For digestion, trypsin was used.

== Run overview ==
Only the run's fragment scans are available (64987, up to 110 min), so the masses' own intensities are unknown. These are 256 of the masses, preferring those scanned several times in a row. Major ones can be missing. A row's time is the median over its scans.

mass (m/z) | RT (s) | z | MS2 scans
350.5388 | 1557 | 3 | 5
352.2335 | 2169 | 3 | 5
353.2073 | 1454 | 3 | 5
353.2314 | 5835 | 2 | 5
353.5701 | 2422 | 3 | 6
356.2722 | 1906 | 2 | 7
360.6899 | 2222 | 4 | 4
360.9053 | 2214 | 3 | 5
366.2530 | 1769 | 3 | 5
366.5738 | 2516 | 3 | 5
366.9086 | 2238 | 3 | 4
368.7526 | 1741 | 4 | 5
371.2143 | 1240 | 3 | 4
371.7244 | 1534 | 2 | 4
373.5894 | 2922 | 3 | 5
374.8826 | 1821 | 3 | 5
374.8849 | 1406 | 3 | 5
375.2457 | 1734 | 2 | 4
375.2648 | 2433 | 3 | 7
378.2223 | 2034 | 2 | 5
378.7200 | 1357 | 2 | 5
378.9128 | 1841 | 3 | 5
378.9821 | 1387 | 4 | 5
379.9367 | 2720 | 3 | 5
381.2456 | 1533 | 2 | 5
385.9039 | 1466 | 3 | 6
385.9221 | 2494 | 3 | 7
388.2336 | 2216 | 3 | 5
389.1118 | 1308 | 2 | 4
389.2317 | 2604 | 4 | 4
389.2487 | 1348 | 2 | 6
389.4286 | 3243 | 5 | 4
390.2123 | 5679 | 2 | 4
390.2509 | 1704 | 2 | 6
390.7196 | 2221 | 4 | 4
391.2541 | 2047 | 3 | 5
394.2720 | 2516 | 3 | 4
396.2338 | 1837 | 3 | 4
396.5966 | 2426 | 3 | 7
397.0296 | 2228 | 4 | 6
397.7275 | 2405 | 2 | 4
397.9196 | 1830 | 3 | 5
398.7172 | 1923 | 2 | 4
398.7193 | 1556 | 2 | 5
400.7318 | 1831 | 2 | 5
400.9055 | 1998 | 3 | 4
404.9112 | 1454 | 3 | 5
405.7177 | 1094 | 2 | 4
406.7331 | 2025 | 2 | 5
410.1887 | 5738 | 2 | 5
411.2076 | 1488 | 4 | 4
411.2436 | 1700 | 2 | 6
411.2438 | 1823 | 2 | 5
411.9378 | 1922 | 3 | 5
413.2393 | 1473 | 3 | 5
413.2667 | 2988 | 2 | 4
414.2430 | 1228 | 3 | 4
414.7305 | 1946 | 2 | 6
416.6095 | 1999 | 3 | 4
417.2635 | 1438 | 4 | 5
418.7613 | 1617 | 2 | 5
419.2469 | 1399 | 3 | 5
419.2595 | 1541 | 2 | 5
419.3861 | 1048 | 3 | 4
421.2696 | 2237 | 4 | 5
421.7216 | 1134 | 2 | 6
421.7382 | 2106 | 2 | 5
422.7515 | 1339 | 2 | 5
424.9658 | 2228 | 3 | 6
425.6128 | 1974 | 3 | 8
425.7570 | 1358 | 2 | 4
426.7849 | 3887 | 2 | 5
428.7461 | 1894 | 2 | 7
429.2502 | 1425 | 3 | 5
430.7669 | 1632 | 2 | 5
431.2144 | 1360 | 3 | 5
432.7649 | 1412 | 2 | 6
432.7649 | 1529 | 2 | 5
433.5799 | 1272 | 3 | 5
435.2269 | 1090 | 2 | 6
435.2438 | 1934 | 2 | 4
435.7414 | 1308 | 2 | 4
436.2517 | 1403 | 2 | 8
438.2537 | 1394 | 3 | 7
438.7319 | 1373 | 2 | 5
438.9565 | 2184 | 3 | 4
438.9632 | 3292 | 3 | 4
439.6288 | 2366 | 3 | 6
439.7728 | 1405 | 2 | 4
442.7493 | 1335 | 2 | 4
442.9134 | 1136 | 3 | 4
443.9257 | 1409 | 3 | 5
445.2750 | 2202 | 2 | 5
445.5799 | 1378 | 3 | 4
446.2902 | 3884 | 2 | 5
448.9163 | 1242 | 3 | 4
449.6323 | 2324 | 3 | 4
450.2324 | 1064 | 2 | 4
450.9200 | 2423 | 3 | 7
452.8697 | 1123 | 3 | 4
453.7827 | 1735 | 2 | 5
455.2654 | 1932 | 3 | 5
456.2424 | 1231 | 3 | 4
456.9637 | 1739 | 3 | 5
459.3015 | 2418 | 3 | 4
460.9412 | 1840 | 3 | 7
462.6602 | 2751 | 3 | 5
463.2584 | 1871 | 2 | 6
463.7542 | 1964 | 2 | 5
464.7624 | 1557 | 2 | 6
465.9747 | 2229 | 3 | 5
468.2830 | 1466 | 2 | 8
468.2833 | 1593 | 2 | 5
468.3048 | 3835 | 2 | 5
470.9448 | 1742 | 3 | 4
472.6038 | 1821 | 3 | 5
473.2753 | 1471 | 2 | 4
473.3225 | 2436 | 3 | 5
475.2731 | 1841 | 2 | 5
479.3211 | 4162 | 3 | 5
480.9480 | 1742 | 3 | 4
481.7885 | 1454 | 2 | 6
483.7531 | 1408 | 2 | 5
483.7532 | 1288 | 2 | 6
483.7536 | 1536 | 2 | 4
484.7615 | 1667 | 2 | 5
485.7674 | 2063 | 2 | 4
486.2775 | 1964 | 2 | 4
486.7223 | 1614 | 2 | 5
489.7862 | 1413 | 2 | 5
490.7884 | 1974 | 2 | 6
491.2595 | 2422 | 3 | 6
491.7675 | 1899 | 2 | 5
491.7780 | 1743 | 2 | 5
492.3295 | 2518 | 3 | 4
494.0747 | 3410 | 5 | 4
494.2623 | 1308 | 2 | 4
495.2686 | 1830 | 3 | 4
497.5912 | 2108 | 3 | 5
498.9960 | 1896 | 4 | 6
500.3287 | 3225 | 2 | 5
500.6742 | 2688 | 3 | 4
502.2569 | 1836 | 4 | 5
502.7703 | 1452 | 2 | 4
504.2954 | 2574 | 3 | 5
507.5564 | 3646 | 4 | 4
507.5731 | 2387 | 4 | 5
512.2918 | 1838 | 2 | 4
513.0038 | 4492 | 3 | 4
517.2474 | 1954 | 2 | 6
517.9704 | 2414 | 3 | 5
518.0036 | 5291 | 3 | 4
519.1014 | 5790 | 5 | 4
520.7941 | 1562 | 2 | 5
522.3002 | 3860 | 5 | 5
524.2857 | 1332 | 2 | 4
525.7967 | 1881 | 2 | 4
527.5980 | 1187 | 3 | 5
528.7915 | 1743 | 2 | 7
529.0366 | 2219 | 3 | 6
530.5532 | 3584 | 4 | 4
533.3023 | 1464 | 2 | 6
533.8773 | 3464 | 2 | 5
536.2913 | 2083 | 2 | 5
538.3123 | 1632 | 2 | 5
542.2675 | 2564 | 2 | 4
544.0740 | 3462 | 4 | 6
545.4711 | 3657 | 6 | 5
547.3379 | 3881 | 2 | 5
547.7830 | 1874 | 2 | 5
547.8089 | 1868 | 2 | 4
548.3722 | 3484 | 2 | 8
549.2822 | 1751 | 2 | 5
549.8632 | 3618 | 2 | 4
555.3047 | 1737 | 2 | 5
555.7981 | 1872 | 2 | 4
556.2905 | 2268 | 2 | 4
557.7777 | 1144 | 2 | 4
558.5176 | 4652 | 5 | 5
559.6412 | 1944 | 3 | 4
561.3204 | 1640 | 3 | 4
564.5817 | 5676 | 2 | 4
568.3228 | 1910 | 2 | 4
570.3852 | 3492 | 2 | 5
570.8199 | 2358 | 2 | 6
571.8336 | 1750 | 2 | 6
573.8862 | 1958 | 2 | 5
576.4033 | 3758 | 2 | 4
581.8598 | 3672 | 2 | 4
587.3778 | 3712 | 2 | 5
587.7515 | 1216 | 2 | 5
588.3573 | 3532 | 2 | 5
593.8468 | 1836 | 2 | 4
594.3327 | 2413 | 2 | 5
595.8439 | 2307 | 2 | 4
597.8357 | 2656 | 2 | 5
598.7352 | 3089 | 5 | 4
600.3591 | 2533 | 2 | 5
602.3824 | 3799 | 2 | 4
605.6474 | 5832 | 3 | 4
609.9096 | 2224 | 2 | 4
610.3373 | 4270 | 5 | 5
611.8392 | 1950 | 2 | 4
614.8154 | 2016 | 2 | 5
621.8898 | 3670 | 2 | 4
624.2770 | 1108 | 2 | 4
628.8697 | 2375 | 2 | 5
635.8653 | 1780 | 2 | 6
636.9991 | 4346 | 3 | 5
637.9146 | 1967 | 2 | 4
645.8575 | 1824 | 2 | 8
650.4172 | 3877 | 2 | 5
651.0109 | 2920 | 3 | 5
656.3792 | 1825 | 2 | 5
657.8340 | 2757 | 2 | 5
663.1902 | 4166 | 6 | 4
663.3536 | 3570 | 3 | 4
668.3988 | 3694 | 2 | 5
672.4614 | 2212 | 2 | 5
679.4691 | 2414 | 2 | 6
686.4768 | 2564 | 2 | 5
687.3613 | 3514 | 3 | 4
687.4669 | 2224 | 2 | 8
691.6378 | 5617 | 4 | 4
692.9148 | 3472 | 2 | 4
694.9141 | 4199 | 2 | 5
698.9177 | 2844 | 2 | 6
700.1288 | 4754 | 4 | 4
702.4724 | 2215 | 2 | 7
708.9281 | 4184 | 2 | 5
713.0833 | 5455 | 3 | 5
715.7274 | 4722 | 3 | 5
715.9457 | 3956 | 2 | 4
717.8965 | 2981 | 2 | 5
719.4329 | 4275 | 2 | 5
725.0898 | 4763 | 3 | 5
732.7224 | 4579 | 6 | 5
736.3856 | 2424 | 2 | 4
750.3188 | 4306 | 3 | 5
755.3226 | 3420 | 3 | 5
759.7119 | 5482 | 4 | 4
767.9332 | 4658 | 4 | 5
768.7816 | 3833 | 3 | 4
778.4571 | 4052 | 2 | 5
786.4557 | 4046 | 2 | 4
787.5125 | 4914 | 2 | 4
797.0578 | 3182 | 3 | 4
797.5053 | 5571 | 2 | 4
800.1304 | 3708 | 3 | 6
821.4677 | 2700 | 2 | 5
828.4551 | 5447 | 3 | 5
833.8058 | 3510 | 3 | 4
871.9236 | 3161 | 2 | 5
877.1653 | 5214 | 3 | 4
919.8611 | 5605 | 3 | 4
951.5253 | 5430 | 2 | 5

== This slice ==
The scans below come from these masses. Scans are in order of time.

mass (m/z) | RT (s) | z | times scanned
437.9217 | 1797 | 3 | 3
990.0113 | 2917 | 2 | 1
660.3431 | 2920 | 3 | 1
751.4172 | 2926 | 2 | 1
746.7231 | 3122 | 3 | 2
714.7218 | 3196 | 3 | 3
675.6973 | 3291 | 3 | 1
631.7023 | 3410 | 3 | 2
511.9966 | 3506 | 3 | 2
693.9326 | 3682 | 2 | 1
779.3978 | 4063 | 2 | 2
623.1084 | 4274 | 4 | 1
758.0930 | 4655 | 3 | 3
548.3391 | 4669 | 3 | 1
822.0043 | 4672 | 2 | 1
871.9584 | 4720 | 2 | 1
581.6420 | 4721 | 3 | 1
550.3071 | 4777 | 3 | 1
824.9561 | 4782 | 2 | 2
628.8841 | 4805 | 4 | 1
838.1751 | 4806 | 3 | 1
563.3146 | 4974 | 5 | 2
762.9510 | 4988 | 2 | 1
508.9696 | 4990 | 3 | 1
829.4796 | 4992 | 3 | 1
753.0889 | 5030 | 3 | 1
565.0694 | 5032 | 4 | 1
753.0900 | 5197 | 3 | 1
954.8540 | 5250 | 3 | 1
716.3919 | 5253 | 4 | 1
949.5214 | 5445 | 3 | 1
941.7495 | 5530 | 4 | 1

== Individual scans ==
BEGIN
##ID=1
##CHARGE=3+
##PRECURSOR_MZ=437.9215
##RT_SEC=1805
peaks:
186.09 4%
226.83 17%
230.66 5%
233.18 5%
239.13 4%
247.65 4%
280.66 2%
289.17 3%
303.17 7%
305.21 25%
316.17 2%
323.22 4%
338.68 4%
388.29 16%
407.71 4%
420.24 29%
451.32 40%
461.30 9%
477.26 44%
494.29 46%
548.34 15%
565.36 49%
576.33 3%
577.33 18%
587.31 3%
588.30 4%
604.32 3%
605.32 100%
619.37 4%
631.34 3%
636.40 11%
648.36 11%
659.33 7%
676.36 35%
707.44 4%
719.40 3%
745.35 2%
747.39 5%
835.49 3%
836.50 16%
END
First choice: [+304.2071]-N[+0.9840]GQAANK[+304.2071]
Probability: 0.99
Peak annotations: 605.32 b3, 565.36 y2, 477.26 b2, 451.32 y1, 676.36 b4, 420.24 b1, 305.21 tag ion, 577.33 a3, 548.34 y2-NH3, 636.40 y3, 648.36 a4, 659.33 b4-NH3, 747.39 b5, 588.30 b3-NH3, 186.09 internal GQ, 619.37 y3-NH3, 707.44 y4, 719.40 a5, 835.49 y5, 587.31 b3-H2O

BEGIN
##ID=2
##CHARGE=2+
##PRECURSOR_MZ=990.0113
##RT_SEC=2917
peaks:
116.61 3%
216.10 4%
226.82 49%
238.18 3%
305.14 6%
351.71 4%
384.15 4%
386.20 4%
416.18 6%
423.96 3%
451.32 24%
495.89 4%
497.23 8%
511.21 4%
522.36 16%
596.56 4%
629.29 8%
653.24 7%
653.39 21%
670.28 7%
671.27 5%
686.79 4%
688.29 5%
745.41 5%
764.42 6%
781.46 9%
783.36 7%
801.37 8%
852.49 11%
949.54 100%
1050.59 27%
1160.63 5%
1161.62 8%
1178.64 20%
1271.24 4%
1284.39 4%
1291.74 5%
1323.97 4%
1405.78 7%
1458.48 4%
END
First choice: TADQGTNIQTPAQMAK[+304.2071]
Probability: 0.99
Peak annotations: 949.54 y6, 1050.59 y7, 451.32 y1, 653.39 y3, 1178.64 y8, 522.36 y2, 852.49 y5, 781.46 y4, 801.37 b8, 1161.62 y8-NH3, 1405.78 y10, 783.36 b8-H2O, 670.28 b7-H2O, 764.42 y4-NH3, 416.18 b4, 1160.63 y8-H2O, 688.29 b7, 671.27 b7-NH3, 1291.74 y9, 386.20 internal GTNI, 216.10 internal TN

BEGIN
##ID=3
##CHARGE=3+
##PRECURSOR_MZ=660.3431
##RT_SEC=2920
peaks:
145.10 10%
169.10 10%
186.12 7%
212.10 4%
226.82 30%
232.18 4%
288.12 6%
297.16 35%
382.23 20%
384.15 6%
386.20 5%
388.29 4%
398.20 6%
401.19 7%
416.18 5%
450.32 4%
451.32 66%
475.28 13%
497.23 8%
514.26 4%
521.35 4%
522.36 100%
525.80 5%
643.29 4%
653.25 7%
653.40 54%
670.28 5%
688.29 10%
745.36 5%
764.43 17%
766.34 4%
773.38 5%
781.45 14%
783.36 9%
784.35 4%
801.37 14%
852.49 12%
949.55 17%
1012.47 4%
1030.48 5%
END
Same neutral mass as scan 2, at another charge and at about the same time. Recurring here: scan 2's b7, b8, y1, y2, y3, y4, y5 and y6.
First choice: TADQGTNIQTPAQMAK[+304.2071]
Probability: 0.99
Peak annotations: 522.36 y2, 451.32 y1, 653.40 y3, 297.16 internal PAQ, 949.55 y6, 764.43 y4-NH3, 781.45 y4, 801.37 b8, 475.28 y6++, 852.49 y5, 169.10 internal PA, 688.29 b7, 145.10 a2, 783.36 b8-H2O, 398.20 internal QTPA, 288.12 b3, 525.80 y7++, 386.20 internal GTNI, 1030.48 b10, 670.28 b7-H2O, 416.18 b4, 784.35 b8-NH3, 1012.47 b10-H2O

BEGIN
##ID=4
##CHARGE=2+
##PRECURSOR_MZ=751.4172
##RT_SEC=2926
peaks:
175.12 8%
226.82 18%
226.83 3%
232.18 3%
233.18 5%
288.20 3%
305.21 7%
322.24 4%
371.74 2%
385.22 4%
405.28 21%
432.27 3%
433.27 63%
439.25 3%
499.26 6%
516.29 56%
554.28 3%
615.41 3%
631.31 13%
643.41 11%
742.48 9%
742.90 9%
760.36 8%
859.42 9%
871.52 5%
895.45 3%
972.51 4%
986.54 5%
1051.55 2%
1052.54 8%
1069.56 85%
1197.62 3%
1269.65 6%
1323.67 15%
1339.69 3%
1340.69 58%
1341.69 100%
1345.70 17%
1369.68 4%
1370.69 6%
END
First choice: [+304.2071]-QPLVEDNNIR
Probability: 0.99
Peak annotations: 1069.56 y9, 433.27 b1, 516.29 y4, 405.28 a1, 631.31 y5, 643.41 b3, 742.48 b4, 742.90 p-NH3++, 859.42 y7, 175.12 y1, 1052.54 y9-NH3, 760.36 y6, 305.21 tag ion, 499.26 y4-NH3, 871.52 b5, 986.54 b6, 385.22 y3-NH3, 972.51 y8, 554.28 internal PLVED, 615.41 a3, 288.20 y2, 439.25 internal PLVE, 1051.55 y9-H2O

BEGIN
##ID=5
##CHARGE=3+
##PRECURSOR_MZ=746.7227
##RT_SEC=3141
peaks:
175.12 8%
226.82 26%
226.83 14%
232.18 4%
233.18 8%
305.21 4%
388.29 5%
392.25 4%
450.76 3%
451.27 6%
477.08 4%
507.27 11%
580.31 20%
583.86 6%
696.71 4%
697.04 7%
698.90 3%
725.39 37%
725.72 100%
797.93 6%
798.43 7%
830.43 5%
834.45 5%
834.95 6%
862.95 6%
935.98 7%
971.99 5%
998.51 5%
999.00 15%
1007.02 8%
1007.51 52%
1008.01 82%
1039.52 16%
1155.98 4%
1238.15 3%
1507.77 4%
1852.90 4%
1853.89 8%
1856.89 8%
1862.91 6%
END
First choice: [+304.2071]-SDNLK[+304.2071]TEM[+15.9949]DEYIR
Probability: 0.90
Peak annotations: 725.39 p-CH4SO+++, 580.31 y4, 507.27 b2, 175.12 y1, 583.86 b5++, 451.27 y3, 305.21 tag ion, 392.25 b1, 698.90 b7++

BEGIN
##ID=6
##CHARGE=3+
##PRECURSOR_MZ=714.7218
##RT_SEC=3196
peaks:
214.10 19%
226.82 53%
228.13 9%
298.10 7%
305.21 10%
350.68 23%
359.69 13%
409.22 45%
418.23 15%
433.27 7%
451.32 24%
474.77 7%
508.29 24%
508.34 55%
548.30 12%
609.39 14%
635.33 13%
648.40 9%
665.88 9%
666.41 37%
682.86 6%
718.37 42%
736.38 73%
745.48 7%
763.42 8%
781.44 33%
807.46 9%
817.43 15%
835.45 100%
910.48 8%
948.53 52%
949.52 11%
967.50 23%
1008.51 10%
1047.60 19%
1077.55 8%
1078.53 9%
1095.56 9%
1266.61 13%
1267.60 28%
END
First choice: [+304.2071]-GADSTVLVQGEN[+0.9840]GTGK[+304.2071]
Probability: 0.99
Peak annotations: 835.45 b6, 736.38 b5, 508.34 y2, 948.53 b7, 718.37 b5-H2O, 666.41 y4, 781.44 y5, 451.32 y1, 967.50 y7, 1047.60 b8, 817.43 b6-H2O, 609.39 y3, 635.33 b4, 548.30 b3, 305.21 tag ion, 807.46 a6, 648.40 y4-H2O, 1078.53 y8-NH3, 228.13 internal VQ, 1095.56 y8, 1077.55 y8-H2O, 910.48 y6, 763.42 y5-H2O, 433.27 b2

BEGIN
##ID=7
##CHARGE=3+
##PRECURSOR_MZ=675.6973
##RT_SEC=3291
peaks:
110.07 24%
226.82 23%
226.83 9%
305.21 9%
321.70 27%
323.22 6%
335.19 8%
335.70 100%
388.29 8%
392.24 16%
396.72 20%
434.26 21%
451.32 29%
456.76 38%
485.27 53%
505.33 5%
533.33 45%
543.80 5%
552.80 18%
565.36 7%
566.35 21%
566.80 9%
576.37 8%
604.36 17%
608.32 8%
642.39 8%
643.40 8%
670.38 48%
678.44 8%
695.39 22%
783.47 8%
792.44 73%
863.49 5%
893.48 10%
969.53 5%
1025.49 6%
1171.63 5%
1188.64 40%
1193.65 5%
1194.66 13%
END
First choice: [+304.2071]-EVHIEGYTPEDK[+304.2071]
Probability: 0.99
Peak annotations: 335.70 b3++, 792.44 y4, 485.27 b6++, 670.38 b3, 533.33 b2, 456.76 b5++, 451.32 y1, 110.07 imm H, 695.39 y3, 434.26 b1, 566.35 y2, 396.72 y4++, 392.24 b4++, 893.48 y5, 566.80 b7++, 305.21 tag ion, 608.32 b8-H2O++, 783.47 b4, 642.39 a3, 505.33 a2, 969.53 b6

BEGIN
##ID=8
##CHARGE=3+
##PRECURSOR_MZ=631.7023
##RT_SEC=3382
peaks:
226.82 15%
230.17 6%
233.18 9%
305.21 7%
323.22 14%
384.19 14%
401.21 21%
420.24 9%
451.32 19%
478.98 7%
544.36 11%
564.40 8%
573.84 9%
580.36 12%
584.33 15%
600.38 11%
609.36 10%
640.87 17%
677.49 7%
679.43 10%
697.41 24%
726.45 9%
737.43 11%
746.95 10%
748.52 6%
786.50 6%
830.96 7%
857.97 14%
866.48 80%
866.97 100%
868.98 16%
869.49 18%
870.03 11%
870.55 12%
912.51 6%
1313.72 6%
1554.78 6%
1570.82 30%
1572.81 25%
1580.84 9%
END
First choice: [+304.2071]-DEK[+304.2071]GELLVPER
Probability: 0.99
Peak annotations: 697.41 b7++, 401.21 y3, 640.87 b6++, 584.33 b5++, 384.19 y3-NH3, 737.43 y10++, 746.95 b8++, 726.45 y6, 420.24 b1, 305.21 tag ion, 912.51 y8

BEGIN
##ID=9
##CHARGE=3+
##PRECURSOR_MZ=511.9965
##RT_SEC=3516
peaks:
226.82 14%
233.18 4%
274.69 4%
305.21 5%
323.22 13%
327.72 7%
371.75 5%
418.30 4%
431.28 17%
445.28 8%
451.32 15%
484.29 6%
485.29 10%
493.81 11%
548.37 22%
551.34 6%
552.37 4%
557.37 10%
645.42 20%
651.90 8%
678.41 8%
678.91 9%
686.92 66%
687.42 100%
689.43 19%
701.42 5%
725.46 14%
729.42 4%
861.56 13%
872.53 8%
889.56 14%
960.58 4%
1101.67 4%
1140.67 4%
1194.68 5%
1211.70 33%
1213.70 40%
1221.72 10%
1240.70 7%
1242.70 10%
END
First choice: [+304.2071]-LRPAFPPK[+304.2071]
Probability: 0.99
Peak annotations: 548.37 y2, 645.42 y3, 451.32 y1, 725.46 b4-NH3, 889.56 b5, 861.56 a5, 323.22 y3++, 493.81 b6++, 557.37 b2-NH3, 445.28 b5++, 872.53 b5-NH3, 327.72 b3-NH3++, 305.21 tag ion, 371.75 b4++, 418.30 b1, 274.69 y2++, 960.58 y6

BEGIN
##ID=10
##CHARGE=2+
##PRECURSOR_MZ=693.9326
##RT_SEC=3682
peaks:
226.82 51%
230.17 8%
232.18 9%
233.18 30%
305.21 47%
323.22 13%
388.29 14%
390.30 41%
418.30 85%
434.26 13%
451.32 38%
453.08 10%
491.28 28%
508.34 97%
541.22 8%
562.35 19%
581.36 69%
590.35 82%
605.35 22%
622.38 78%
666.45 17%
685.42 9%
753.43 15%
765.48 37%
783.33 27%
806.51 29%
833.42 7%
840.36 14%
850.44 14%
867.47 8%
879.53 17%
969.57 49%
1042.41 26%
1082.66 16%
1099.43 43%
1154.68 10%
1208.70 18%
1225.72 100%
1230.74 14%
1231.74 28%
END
First choice: [+304.2071]-IYLANGK[+304.2071]
Probability: 0.95
Peak annotations: 508.34 y2, 418.30 b1, 622.38 y3, 581.36 b2, 969.57 y6, 305.21 tag ion, 390.30 a1, 451.32 y1, 765.48 b4, 806.51 y5, 605.35 y3-NH3, 879.53 b5, 666.45 a3, 685.42 p-NH3++

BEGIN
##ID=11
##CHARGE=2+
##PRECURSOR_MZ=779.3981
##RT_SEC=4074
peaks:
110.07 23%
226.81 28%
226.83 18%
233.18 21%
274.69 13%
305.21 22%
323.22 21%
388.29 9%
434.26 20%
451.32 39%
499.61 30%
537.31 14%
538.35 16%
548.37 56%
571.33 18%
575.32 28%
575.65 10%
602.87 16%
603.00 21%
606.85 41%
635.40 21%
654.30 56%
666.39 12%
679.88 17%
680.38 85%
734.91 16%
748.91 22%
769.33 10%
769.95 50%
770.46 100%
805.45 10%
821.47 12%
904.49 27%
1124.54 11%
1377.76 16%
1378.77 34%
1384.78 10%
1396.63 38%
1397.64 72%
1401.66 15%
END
First choice: [+304.2071]-EILEDYAGGMR
Probability: 0.90
Peak annotations: 654.30 y6, 904.49 b5, 305.21 tag ion, 434.26 b1, 1124.54 y10, 769.33 y7

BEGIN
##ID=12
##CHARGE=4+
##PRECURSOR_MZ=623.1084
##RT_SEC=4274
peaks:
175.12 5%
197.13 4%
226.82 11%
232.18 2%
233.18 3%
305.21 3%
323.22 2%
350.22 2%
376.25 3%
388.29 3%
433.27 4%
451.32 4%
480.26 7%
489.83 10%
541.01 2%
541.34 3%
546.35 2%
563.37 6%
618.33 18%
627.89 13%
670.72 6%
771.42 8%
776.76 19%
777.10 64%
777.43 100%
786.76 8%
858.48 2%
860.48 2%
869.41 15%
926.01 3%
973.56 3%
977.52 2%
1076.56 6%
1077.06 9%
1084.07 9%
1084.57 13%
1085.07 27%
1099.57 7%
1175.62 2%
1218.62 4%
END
First choice: [+304.2071]-AGIK[+304.2071]FEPIRPYEFTGR
Probability: 0.99
Peak annotations: 618.33 y10++, 869.41 y7, 627.89 b6++, 489.83 b4++, 480.26 y4, 670.72 b12+++, 563.37 b5++, 175.12 y1, 1218.62 y10-NH3, 433.27 b2, 376.25 b1, 305.21 tag ion, 541.34 b9+++ iso1, 541.01 b9+++, 546.35 b3

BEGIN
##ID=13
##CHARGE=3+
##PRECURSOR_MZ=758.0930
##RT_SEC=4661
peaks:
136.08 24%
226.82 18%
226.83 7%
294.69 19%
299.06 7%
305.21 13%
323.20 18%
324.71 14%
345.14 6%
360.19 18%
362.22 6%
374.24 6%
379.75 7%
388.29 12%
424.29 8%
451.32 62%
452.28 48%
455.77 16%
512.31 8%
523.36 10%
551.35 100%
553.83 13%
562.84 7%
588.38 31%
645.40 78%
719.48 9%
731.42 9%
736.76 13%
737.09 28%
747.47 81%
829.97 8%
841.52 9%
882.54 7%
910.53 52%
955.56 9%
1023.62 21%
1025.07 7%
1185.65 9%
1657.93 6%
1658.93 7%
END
First choice: [+304.2071]-FVPVYITENM[+15.9949]IGHK[+304.2071]
Probability: 0.99
Peak annotations: 551.35 b2, 747.47 b4, 645.40 y3, 451.32 y1, 910.53 b5, 452.28 b1, 588.38 y2, 737.09 p-CH4SO+++ iso1, 136.08 imm Y, 1023.62 b6, 294.69 y2++, 323.20 y3++, 360.19 internal PVY, 736.76 p-CH4SO+++, 305.21 tag ion, 523.36 a2, 841.52 y5-CH4SO, 1185.65 y8-CH4SO, 719.48 a4, 955.56 y6-CH4SO, 424.29 a1, 882.54 a5, 1658.93 y12-CH4SO iso1, 379.75 y4++, 345.14 internal TEN, 1657.93 y12-CH4SO

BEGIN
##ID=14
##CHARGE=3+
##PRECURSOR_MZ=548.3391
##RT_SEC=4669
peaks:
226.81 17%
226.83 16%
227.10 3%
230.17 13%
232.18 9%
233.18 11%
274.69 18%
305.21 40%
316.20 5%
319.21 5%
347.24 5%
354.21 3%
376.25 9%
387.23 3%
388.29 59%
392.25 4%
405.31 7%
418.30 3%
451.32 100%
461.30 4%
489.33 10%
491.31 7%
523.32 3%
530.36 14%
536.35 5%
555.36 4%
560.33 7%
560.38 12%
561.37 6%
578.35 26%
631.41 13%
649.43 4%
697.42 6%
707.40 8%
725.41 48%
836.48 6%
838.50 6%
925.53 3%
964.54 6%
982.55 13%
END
First choice: [+304.2071]-SVSFISGLPK[+304.2071]
Probability: 0.99
Peak annotations: 451.32 y1, 725.41 b4, 305.21 tag ion, 578.35 b3, 274.69 y2++, 530.36 y2-H2O, 982.55 b7, 707.40 b4-H2O, 560.33 b3-H2O, 491.31 b2, 838.50 b5, 697.42 a4, 964.54 b7-H2O, 392.25 b1, 925.53 b6

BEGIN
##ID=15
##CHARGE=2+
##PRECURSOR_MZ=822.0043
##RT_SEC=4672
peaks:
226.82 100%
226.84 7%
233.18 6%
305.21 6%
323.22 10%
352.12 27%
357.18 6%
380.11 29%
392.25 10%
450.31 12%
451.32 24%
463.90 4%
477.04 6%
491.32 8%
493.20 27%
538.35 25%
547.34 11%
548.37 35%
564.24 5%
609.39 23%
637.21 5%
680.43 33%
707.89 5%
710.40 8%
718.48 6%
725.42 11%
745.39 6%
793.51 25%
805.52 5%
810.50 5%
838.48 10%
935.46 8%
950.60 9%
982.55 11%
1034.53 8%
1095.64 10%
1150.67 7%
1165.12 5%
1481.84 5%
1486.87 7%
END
Same neutral mass as scan 14, at another charge and at about the same time. Recurring here: scan 14's b1, b2, b4, b7 and y1.
First choice: [+304.2071]-SVSFISGLPK[+304.2071]
Probability: 0.99
Peak annotations: 548.37 y2, 451.32 y1, 725.42 b4, 982.55 b7, 1095.64 b8, 392.25 b1, 491.32 b2, 305.21 tag ion, 718.48 y4, 805.52 y5

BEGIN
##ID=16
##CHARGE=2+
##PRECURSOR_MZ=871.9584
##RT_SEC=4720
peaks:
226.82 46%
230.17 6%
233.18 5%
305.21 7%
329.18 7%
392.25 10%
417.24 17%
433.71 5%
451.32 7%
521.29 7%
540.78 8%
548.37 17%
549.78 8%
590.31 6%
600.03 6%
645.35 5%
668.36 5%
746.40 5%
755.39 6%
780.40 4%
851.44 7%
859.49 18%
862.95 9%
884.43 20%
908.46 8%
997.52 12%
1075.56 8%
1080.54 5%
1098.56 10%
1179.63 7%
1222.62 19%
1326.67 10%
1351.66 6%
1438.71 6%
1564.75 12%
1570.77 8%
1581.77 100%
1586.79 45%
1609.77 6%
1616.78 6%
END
First choice: [+304.2071]-SEFSELTVELER
Probability: 0.99
Peak annotations: 884.43 b5, 1222.62 y10, 859.49 y7, 417.24 y3, 997.52 b6, 392.25 b1, 1326.67 b9, 1098.56 b7, 862.95 p-H2O++, 1075.56 y9, 305.21 tag ion, 521.29 b2, 1179.63 b8-H2O, 1351.66 y11, 755.39 b4, 746.40 y6, 645.35 y5, 1080.54 b7-H2O, 668.36 b3

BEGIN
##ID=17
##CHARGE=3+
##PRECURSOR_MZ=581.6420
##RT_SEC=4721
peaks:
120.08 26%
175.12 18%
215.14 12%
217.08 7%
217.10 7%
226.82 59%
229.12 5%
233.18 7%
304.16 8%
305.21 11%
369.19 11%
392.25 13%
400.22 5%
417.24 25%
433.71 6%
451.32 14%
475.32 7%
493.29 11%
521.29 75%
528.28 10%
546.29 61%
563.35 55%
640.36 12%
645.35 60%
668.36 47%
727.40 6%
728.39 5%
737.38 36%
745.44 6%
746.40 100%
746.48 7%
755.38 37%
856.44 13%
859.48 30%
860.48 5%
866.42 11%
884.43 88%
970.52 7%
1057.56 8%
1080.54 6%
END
Same neutral mass as scan 16, at another charge and at about the same time. Recurring here: scan 16's b2, b3, b4, b5, y3, y5, y6 and y7.
First choice: [+304.2071]-SEFSELTVELER
Probability: 0.99
Peak annotations: 746.40 y6, 884.43 b5, 521.29 b2, 546.29 y4, 645.35 y5, 668.36 b3, 755.38 b4, 737.38 b4-H2O, 859.48 y7, 120.08 imm F, 417.24 y3, 175.12 y1, 856.44 a5, 392.25 b1, 640.36 a3, 215.14 internal LT, 305.21 tag ion, 493.29 a2, 866.42 b5-H2O, 528.28 y4-H2O, 304.16 y2, 1057.56 y9-H2O, 217.08 internal SE, 970.52 y8-H2O, 1080.54 b7-H2O, 229.12 internal VE, 400.22 y3-NH3, 728.39 y6-H2O

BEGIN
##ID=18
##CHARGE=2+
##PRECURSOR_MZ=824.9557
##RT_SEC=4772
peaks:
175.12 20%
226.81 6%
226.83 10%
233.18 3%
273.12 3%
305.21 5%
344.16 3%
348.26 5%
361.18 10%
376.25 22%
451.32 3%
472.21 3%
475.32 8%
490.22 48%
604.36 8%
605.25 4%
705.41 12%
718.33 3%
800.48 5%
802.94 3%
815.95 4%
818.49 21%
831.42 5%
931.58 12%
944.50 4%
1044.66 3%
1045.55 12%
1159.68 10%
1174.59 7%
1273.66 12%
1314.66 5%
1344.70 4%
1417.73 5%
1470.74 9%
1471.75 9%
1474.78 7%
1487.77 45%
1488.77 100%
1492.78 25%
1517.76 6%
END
First choice: [+304.2071]-AVETLILDEADR
Probability: 0.99
Peak annotations: 490.22 y4, 376.25 b1, 818.49 b5, 175.12 y1, 931.58 b6, 1045.55 y9, 1273.66 y11, 705.41 b4, 361.18 y3, 1159.68 b8, 604.36 b3, 475.32 b2, 1174.59 y10, 1474.78 b11, 831.42 y7, 348.26 a1, 800.48 b5-H2O, 305.21 tag ion, 944.50 y8, 605.25 y5, 815.95 p-H2O++, 1044.66 b7, 472.21 y4-H2O, 344.16 y3-NH3, 718.33 y6, 273.12 y2-NH3

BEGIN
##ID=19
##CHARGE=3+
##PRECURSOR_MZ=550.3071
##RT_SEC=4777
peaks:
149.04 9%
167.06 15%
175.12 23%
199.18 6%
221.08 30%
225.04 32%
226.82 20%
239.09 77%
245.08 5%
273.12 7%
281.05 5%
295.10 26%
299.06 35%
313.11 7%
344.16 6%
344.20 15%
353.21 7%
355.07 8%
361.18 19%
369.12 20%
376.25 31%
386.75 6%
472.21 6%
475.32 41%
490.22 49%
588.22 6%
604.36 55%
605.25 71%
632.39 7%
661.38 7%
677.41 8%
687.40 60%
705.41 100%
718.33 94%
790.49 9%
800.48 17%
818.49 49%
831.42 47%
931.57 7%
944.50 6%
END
Same neutral mass as scan 18, at another charge and at about the same time. The peaks in common include scan 18's b6, y1, y3, y4, y5, y6, y7 and y8.
First choice: [+304.2071]-AVETLILDEADR
Probability: 0.99
Peak annotations: 705.41 b4, 718.33 y6, 605.25 y5, 687.40 b4-H2O, 604.36 b3, 490.22 y4, 818.49 b5, 831.42 y7, 475.32 b2, 376.25 b1, 175.12 y1, 361.18 y3, 800.48 b5-H2O, 790.49 a5, 677.41 a4, 273.12 y2-NH3, 931.57 b6, 944.50 y8, 588.22 y5-NH3, 344.16 y3-NH3, 472.21 y4-H2O, 245.08 internal DE

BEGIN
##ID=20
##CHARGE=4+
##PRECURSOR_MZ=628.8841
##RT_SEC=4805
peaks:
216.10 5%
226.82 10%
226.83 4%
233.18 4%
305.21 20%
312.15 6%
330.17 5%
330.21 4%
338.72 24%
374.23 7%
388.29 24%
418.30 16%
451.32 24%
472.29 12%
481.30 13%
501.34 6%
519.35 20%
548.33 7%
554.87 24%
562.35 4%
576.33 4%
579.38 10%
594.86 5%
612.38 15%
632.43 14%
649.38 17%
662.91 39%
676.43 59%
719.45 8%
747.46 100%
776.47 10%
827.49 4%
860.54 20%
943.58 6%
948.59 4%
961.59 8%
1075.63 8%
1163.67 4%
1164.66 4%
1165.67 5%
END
First choice: [+304.2071]-LTLDITNLTDK[+304.2071]PQK[+304.2071]
Probability: 0.99
Peak annotations: 747.46 b4, 676.43 y3, 662.91 y6++, 554.87 y4++, 338.72 y3++, 451.32 y1, 305.21 tag ion, 860.54 b5, 519.35 b2, 649.38 internal TDK[+304.2071], 418.30 b1, 612.38 y5++, 632.43 b3, 579.38 y2, 776.47 y8++, 1075.63 b7, 961.59 b6, 719.45 y7++, 548.33 internal DK[+304.2071], 312.15 internal TLD-H2O, 943.58 b6-H2O, 501.34 b2-H2O, 216.10 internal TN, 330.17 internal TLD, 330.21 y3-NH3++, 562.35 y2-NH3

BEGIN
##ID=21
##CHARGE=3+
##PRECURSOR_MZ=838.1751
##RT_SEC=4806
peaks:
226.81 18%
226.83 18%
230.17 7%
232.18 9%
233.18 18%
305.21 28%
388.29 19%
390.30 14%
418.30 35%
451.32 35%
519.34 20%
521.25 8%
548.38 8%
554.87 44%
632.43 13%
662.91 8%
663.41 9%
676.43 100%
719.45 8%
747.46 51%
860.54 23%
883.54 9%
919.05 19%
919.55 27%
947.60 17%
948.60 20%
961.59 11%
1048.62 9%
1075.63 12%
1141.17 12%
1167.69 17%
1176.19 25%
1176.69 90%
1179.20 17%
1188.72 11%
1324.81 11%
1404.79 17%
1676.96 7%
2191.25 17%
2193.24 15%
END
Same neutral mass as scan 20, in a different charge state and at about the same time. Recurring here: scan 20's b5, b6, b7, y1, y3, y4++, y6++ and y7++.
First choice: [+304.2071]-LTLDITNLTDK[+304.2071]PQK[+304.2071]
Probability: 0.99
Peak annotations: 676.43 y3, 747.46 b4, 554.87 y4++, 451.32 y1, 418.30 b1, 305.21 tag ion, 919.55 b11++ iso1, 860.54 b5, 519.34 b2, 919.05 b11++, 1404.79 b10, 390.30 a1, 632.43 b3, 1075.63 b7, 1324.81 y6, 1188.72 b8, 961.59 b6, 663.41 y6++ iso1, 883.54 y10++, 719.45 y7++, 662.91 y6++

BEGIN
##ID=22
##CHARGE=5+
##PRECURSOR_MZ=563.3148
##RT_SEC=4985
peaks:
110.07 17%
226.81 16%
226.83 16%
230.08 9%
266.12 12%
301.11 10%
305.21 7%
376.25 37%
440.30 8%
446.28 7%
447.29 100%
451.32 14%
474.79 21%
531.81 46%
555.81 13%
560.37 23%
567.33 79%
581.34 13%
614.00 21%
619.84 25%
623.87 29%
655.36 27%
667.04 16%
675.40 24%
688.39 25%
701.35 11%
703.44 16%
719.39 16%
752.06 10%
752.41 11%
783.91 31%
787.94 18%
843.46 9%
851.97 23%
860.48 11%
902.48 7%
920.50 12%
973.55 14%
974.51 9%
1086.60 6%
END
First choice: [+304.2071]-AAIDNAIHQAQELANGFHRK[+304.2071]
Probability: 0.99
Peak annotations: 447.29 b2, 567.33 y7++, 531.81 y6++, 376.25 b1, 783.91 b12++, 623.87 y8++, 655.36 b10++, 619.84 b9++, 688.39 y9++, 675.40 b4, 560.37 b3, 851.97 y12++, 474.79 y5++, 614.00 y13+++, 787.94 y11++, 110.07 imm H, 719.39 b11++, 451.32 y1, 555.81 b8++, 920.50 y13++, 266.12 internal HQ, 752.41 y10++, 860.48 b6, 301.11 internal DNA, 843.46 b6-NH3, 230.08 internal DN, 305.21 tag ion

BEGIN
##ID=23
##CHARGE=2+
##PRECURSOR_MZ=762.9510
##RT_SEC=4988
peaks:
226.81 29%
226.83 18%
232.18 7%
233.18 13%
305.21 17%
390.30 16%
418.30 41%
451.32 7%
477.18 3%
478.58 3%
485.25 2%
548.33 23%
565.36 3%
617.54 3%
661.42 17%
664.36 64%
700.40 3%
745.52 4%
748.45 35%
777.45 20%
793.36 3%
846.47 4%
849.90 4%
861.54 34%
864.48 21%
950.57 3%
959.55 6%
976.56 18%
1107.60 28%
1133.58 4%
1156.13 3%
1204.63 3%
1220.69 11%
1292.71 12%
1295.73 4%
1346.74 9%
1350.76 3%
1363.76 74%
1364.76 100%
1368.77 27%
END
First choice: [+304.2071]-LMDLSIN[-17.0265]K[+304.2071]
Probability: 0.75
Peak annotations: 664.36 b3, 418.30 b1, 748.45 y4, 861.54 y5, 1107.60 y7, 548.33 y2, 864.48 b5, 777.45 b4, 976.56 y6, 661.42 y3, 305.21 tag ion, 390.30 a1, 451.32 y1, 959.55 b6-H2O, 846.47 b5-H2O

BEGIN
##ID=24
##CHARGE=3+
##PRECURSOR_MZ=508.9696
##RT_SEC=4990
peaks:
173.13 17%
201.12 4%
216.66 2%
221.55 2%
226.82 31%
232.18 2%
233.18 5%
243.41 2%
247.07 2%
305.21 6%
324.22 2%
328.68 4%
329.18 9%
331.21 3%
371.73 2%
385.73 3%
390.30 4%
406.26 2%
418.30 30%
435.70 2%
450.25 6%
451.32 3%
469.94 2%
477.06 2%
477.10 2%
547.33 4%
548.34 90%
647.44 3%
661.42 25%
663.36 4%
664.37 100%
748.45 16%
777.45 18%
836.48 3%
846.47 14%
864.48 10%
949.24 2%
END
First choice: [+304.2071]-LMDLSIN[-17.0265]K[+304.2071]
Probability: 0.75
Peak annotations: 664.37 b3, 548.34 y2, 418.30 b1, 661.42 y3, 777.45 b4, 173.13 internal LS-CO, 748.45 y4, 846.47 b5-H2O, 864.48 b5, 305.21 tag ion, 201.12 internal LS, 390.30 a1, 836.48 a5, 451.32 y1, 331.21 y3++, 247.07 internal MD

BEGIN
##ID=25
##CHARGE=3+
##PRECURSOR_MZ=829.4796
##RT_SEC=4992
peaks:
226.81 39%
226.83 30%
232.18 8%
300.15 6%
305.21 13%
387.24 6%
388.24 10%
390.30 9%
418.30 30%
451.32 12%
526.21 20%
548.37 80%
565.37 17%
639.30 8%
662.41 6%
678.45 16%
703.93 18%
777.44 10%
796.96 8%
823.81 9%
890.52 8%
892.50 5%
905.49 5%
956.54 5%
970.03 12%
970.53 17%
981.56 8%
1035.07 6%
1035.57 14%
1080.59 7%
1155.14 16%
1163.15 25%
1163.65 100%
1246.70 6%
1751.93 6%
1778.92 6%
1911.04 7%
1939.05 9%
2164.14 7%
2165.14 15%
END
First choice: [+304.2071]-LFISEADRVGIGTFQPK[+304.2071]
Probability: 0.99
Peak annotations: 548.37 y2, 418.30 b1, 703.93 y10++, 970.53 b15++ iso1, 565.37 b2, 678.45 b3, 1035.57 y16++ iso1, 305.21 tag ion, 451.32 y1, 970.03 b15++, 390.30 a1, 823.81 p-NH3+++, 1939.05 b15, 981.56 y6, 796.96 y12++, 1080.59 b7, 1035.07 y16++

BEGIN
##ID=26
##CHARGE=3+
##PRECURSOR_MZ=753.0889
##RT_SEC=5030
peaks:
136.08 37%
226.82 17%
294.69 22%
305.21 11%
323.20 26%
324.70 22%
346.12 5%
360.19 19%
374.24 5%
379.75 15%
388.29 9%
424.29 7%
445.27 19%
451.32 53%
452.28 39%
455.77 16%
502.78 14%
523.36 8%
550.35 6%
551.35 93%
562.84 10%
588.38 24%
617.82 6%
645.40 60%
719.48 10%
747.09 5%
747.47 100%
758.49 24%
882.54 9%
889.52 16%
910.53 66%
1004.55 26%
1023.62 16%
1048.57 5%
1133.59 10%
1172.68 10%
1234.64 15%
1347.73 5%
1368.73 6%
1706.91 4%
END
Against scan 13, this peptide measures about 15.01 Da lighter. The peaks in common include that scan's b5, b6, y1, y2, y2++, y3, y3++ and y4++.
First choice: [+304.2071]-FVPVYITEN[+0.9840]MIGHK[+304.2071]
Probability: 0.99
Peak annotations: 747.47 b4, 551.35 b2, 910.53 b5, 645.40 y3, 451.32 y1, 452.28 b1, 136.08 imm Y, 323.20 y3++, 1004.55 y6, 758.49 y4, 588.38 y2, 294.69 y2++, 360.19 internal PVY, 445.27 y5++, 889.52 y5, 1023.62 b6, 1234.64 y8, 379.75 y4++, 502.78 y6++, 305.21 tag ion, 719.48 a4, 1133.59 y7, 882.54 a5, 523.36 a2, 424.29 a1, 1368.73 b9, 617.82 y8++, 346.12 internal TEN[+0.9840], 1347.73 y9, 747.09 p-H2O+++, 1706.91 y12

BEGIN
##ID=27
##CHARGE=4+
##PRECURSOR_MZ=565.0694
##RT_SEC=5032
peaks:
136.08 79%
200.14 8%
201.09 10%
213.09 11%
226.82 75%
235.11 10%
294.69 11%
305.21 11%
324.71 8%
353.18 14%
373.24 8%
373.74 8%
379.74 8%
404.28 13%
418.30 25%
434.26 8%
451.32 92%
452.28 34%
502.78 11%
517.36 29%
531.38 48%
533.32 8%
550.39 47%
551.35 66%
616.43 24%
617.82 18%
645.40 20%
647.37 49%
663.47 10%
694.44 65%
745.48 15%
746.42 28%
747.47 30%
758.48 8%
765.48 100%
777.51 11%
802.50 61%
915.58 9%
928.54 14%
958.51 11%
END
The same neutral mass as scan 26, at another charge and at about the same time. Shared peaks include scan 26's b4, y1, y2++, y3, y4, y4++, y6++ and y8++.
First choice: [+304.2071]-FVPVYITEN[+0.9840]MIGHK[+304.2071]
Probability: 0.95
Peak annotations: 451.32 y1, 136.08 imm Y, 551.35 b2, 452.28 b1, 747.47 b4, 645.40 y3, 617.82 y8++, 502.78 y6++, 305.21 tag ion, 294.69 y2++, 758.48 y4, 379.74 y4++

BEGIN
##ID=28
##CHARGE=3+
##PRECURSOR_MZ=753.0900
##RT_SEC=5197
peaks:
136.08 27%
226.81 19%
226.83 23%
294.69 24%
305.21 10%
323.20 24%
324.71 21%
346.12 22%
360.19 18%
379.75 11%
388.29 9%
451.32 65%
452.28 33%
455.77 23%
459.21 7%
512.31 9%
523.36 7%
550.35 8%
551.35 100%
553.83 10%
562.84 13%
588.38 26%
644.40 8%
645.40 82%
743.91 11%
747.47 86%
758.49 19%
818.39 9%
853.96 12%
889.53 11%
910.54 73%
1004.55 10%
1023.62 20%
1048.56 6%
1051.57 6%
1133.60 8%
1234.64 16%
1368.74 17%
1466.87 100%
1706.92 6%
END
Same neutral mass as scan 27, at another charge, but 3 min later. Shared peaks include that scan's b1, b2, b4, y1, y2++, y3, y4 and y4++.
First choice: [+304.2071]-FVPVYITEN[+0.9840]MIGHK[+304.2071]
Probability: 0.99
Peak annotations: 551.35 b2, 747.47 b4, 645.40 y3, 910.54 b5, 451.32 y1, 452.28 b1, 136.08 imm Y, 588.38 y2, 294.69 y2++, 323.20 y3++, 346.12 internal TEN[+0.9840], 1023.62 b6, 758.49 y4, 360.19 internal PVY, 1368.74 b9, 1234.64 y8, 853.96 y12++, 379.75 y4++, 889.53 y5, 1004.55 y6, 305.21 tag ion, 1133.60 y7, 459.21 internal ITEN[+0.9840], 523.36 a2, 1706.92 y12

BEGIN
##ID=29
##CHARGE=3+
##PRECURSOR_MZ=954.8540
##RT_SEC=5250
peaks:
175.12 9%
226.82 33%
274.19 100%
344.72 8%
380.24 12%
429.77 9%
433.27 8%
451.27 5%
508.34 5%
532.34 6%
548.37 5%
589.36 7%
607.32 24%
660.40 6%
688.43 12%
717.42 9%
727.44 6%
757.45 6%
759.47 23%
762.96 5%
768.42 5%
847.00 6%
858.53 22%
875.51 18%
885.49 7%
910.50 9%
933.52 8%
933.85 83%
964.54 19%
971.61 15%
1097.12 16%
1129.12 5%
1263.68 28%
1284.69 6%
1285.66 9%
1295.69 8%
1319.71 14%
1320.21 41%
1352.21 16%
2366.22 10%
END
First choice: [+304.2071]-GAVQGIAELITRPGLM[+15.9949]NVDFADVR
Probability: 0.90
Peak annotations: 274.19 y2, 607.32 y5, 964.54 b16++, 175.12 y1, 717.42 b5, 933.52 p-CH4SO+++, 433.27 b2, 660.40 b4, 532.34 b3, 757.45 b12++

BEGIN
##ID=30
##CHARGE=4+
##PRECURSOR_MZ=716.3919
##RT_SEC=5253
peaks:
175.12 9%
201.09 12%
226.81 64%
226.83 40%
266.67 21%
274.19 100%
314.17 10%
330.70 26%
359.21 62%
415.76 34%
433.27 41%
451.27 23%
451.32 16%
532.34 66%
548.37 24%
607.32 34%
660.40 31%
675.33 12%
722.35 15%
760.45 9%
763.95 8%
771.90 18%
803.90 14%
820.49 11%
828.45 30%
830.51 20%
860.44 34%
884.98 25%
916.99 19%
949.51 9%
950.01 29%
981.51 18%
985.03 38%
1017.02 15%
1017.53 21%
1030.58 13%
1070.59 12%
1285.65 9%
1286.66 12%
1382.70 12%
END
Same neutral mass as scan 29, in a different charge state and at about the same time. Shared peaks include that scan's b2, b3, b4, y1, y2 and y5.
First choice: [+304.2071]-GAVQGIAELITRPGLM[+15.9949]NVDFADVR
Probability: 0.99
Peak annotations: 274.19 y2, 532.34 b3, 433.27 b2, 985.03 y18-CH4SO++, 607.32 y5, 860.44 y15++, 660.40 b4, 828.45 y15-CH4SO++, 884.98 y16-CH4SO++, 1017.53 y18++ iso1, 830.51 b6, 916.99 y16++, 771.90 y14-CH4SO++, 981.51 y17++, 722.35 y6, 1017.02 y18++, 803.90 y14++, 1030.58 b8, 675.33 y12++, 201.09 internal AE, 1286.66 b22-NH3++, 314.17 internal IAE, 949.51 y17-CH4SO++, 1285.65 y12-CH4SO, 175.12 y1

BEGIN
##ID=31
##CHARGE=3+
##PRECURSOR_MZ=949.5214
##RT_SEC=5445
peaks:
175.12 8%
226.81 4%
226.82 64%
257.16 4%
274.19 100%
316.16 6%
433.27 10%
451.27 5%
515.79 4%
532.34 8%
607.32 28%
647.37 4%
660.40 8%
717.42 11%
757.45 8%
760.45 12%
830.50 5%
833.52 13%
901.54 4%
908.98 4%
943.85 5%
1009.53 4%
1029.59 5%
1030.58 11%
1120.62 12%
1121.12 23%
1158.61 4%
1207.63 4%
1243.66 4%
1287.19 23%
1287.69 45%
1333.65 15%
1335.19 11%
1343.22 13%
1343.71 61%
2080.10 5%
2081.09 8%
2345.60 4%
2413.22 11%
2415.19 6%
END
Against scan 30, this peptide measures about 16.00 Da lighter. Shared peaks include scan 30's b2, b3, b4, b6, b8, y1, y2 and y5. Shifted by that mass, divided by the ion's charge: that scan's y16++ to 908.98.
First choice: [+304.2071]-GAVQGIAELITRPGLMNVDFADVR
Probability: 0.90
Peak annotations: 274.19 y2, 1287.69 b22++ iso1, 607.32 y5, 1287.19 b22++, 1121.12 b19++ iso1, 1333.65 y12, 1120.62 b19++, 717.42 b5, 1030.58 b8, 433.27 b2, 532.34 b3, 660.40 b4, 175.12 y1, 757.45 b12++, 830.50 b6, 943.85 p-NH3+++, 257.16 y2-NH3, 908.98 y16++, 901.54 b7, 1207.63 y22++

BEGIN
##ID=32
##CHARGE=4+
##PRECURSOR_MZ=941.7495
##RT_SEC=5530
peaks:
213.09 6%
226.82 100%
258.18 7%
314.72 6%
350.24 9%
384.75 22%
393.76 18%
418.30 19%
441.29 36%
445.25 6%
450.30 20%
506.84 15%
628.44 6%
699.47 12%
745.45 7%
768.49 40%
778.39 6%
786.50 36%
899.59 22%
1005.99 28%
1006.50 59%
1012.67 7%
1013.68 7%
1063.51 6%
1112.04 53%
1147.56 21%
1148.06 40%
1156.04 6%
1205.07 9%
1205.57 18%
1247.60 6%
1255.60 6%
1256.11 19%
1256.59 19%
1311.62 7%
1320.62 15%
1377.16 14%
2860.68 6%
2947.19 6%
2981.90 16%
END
First choice: [+304.2071]-LPLASLLLETDAPDMPLNGFQGQPNRPEQAAR
Probability: 0.90
Peak annotations: 1006.50 y18++ iso1, 1112.04 y20++, 1148.06 y21++ iso1, 768.49 b5-H2O, 786.50 b5, 1005.99 y18++, 899.59 b6, 1147.56 y21++, 418.30 b1, 1205.57 y22++ iso1, 699.47 b4, 1205.07 y22++, 1013.68 b7 iso1, 1012.67 b7, 628.44 b3, 1063.51 y19++, 1255.60 y23++, 445.25 y4, 778.39 y14++

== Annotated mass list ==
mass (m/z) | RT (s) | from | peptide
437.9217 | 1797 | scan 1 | [+304.2071]-N[+0.9840]GQAANK[+304.2071]
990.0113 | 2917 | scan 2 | TADQGTNIQTPAQMAK[+304.2071]
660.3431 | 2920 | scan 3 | TADQGTNIQTPAQMAK[+304.2071]
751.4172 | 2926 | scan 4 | [+304.2071]-QPLVEDNNIR
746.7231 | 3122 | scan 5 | [+304.2071]-SDNLK[+304.2071]TEM[+15.9949]DEYIR
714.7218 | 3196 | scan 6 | [+304.2071]-GADSTVLVQGEN[+0.9840]GTGK[+304.2071]
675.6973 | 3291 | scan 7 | [+304.2071]-EVHIEGYTPEDK[+304.2071]
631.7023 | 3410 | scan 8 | [+304.2071]-DEK[+304.2071]GELLVPER
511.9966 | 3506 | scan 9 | [+304.2071]-LRPAFPPK[+304.2071]
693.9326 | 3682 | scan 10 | [+304.2071]-IYLANGK[+304.2071]
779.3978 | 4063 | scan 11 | [+304.2071]-EILEDYAGGMR
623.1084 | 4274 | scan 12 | [+304.2071]-AGIK[+304.2071]FEPIRPYEFTGR
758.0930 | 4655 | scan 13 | [+304.2071]-FVPVYITENM[+15.9949]IGHK[+304.2071]
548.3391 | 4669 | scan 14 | [+304.2071]-SVSFISGLPK[+304.2071]
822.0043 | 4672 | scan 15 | [+304.2071]-SVSFISGLPK[+304.2071]
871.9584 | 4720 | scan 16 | [+304.2071]-SEFSELTVELER
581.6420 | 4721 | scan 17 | [+304.2071]-SEFSELTVELER
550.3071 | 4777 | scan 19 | [+304.2071]-AVETLILDEADR
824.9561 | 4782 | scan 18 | [+304.2071]-AVETLILDEADR
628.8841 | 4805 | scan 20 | [+304.2071]-LTLDITNLTDK[+304.2071]PQK[+304.2071]
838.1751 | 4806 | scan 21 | [+304.2071]-LTLDITNLTDK[+304.2071]PQK[+304.2071]
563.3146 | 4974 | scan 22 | [+304.2071]-AAIDNAIHQAQELANGFHRK[+304.2071]
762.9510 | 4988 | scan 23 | [+304.2071]-LMDLSIN[-17.0265]K[+304.2071] (uncertain)
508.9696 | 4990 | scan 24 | [+304.2071]-LMDLSIN[-17.0265]K[+304.2071] (uncertain)
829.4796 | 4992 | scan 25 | [+304.2071]-LFISEADRVGIGTFQPK[+304.2071]
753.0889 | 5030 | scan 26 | [+304.2071]-FVPVYITEN[+0.9840]MIGHK[+304.2071]
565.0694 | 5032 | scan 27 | [+304.2071]-FVPVYITEN[+0.9840]MIGHK[+304.2071]
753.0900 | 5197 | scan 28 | [+304.2071]-FVPVYITEN[+0.9840]MIGHK[+304.2071]
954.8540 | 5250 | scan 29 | [+304.2071]-GAVQGIAELITRPGLM[+15.9949]NVDFADVR
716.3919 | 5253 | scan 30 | [+304.2071]-GAVQGIAELITRPGLM[+15.9949]NVDFADVR
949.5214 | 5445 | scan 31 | [+304.2071]-GAVQGIAELITRPGLMNVDFADVR
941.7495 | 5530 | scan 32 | [+304.2071]-LPLASLLLETDAPDMPLNGFQGQPNRPEQAAR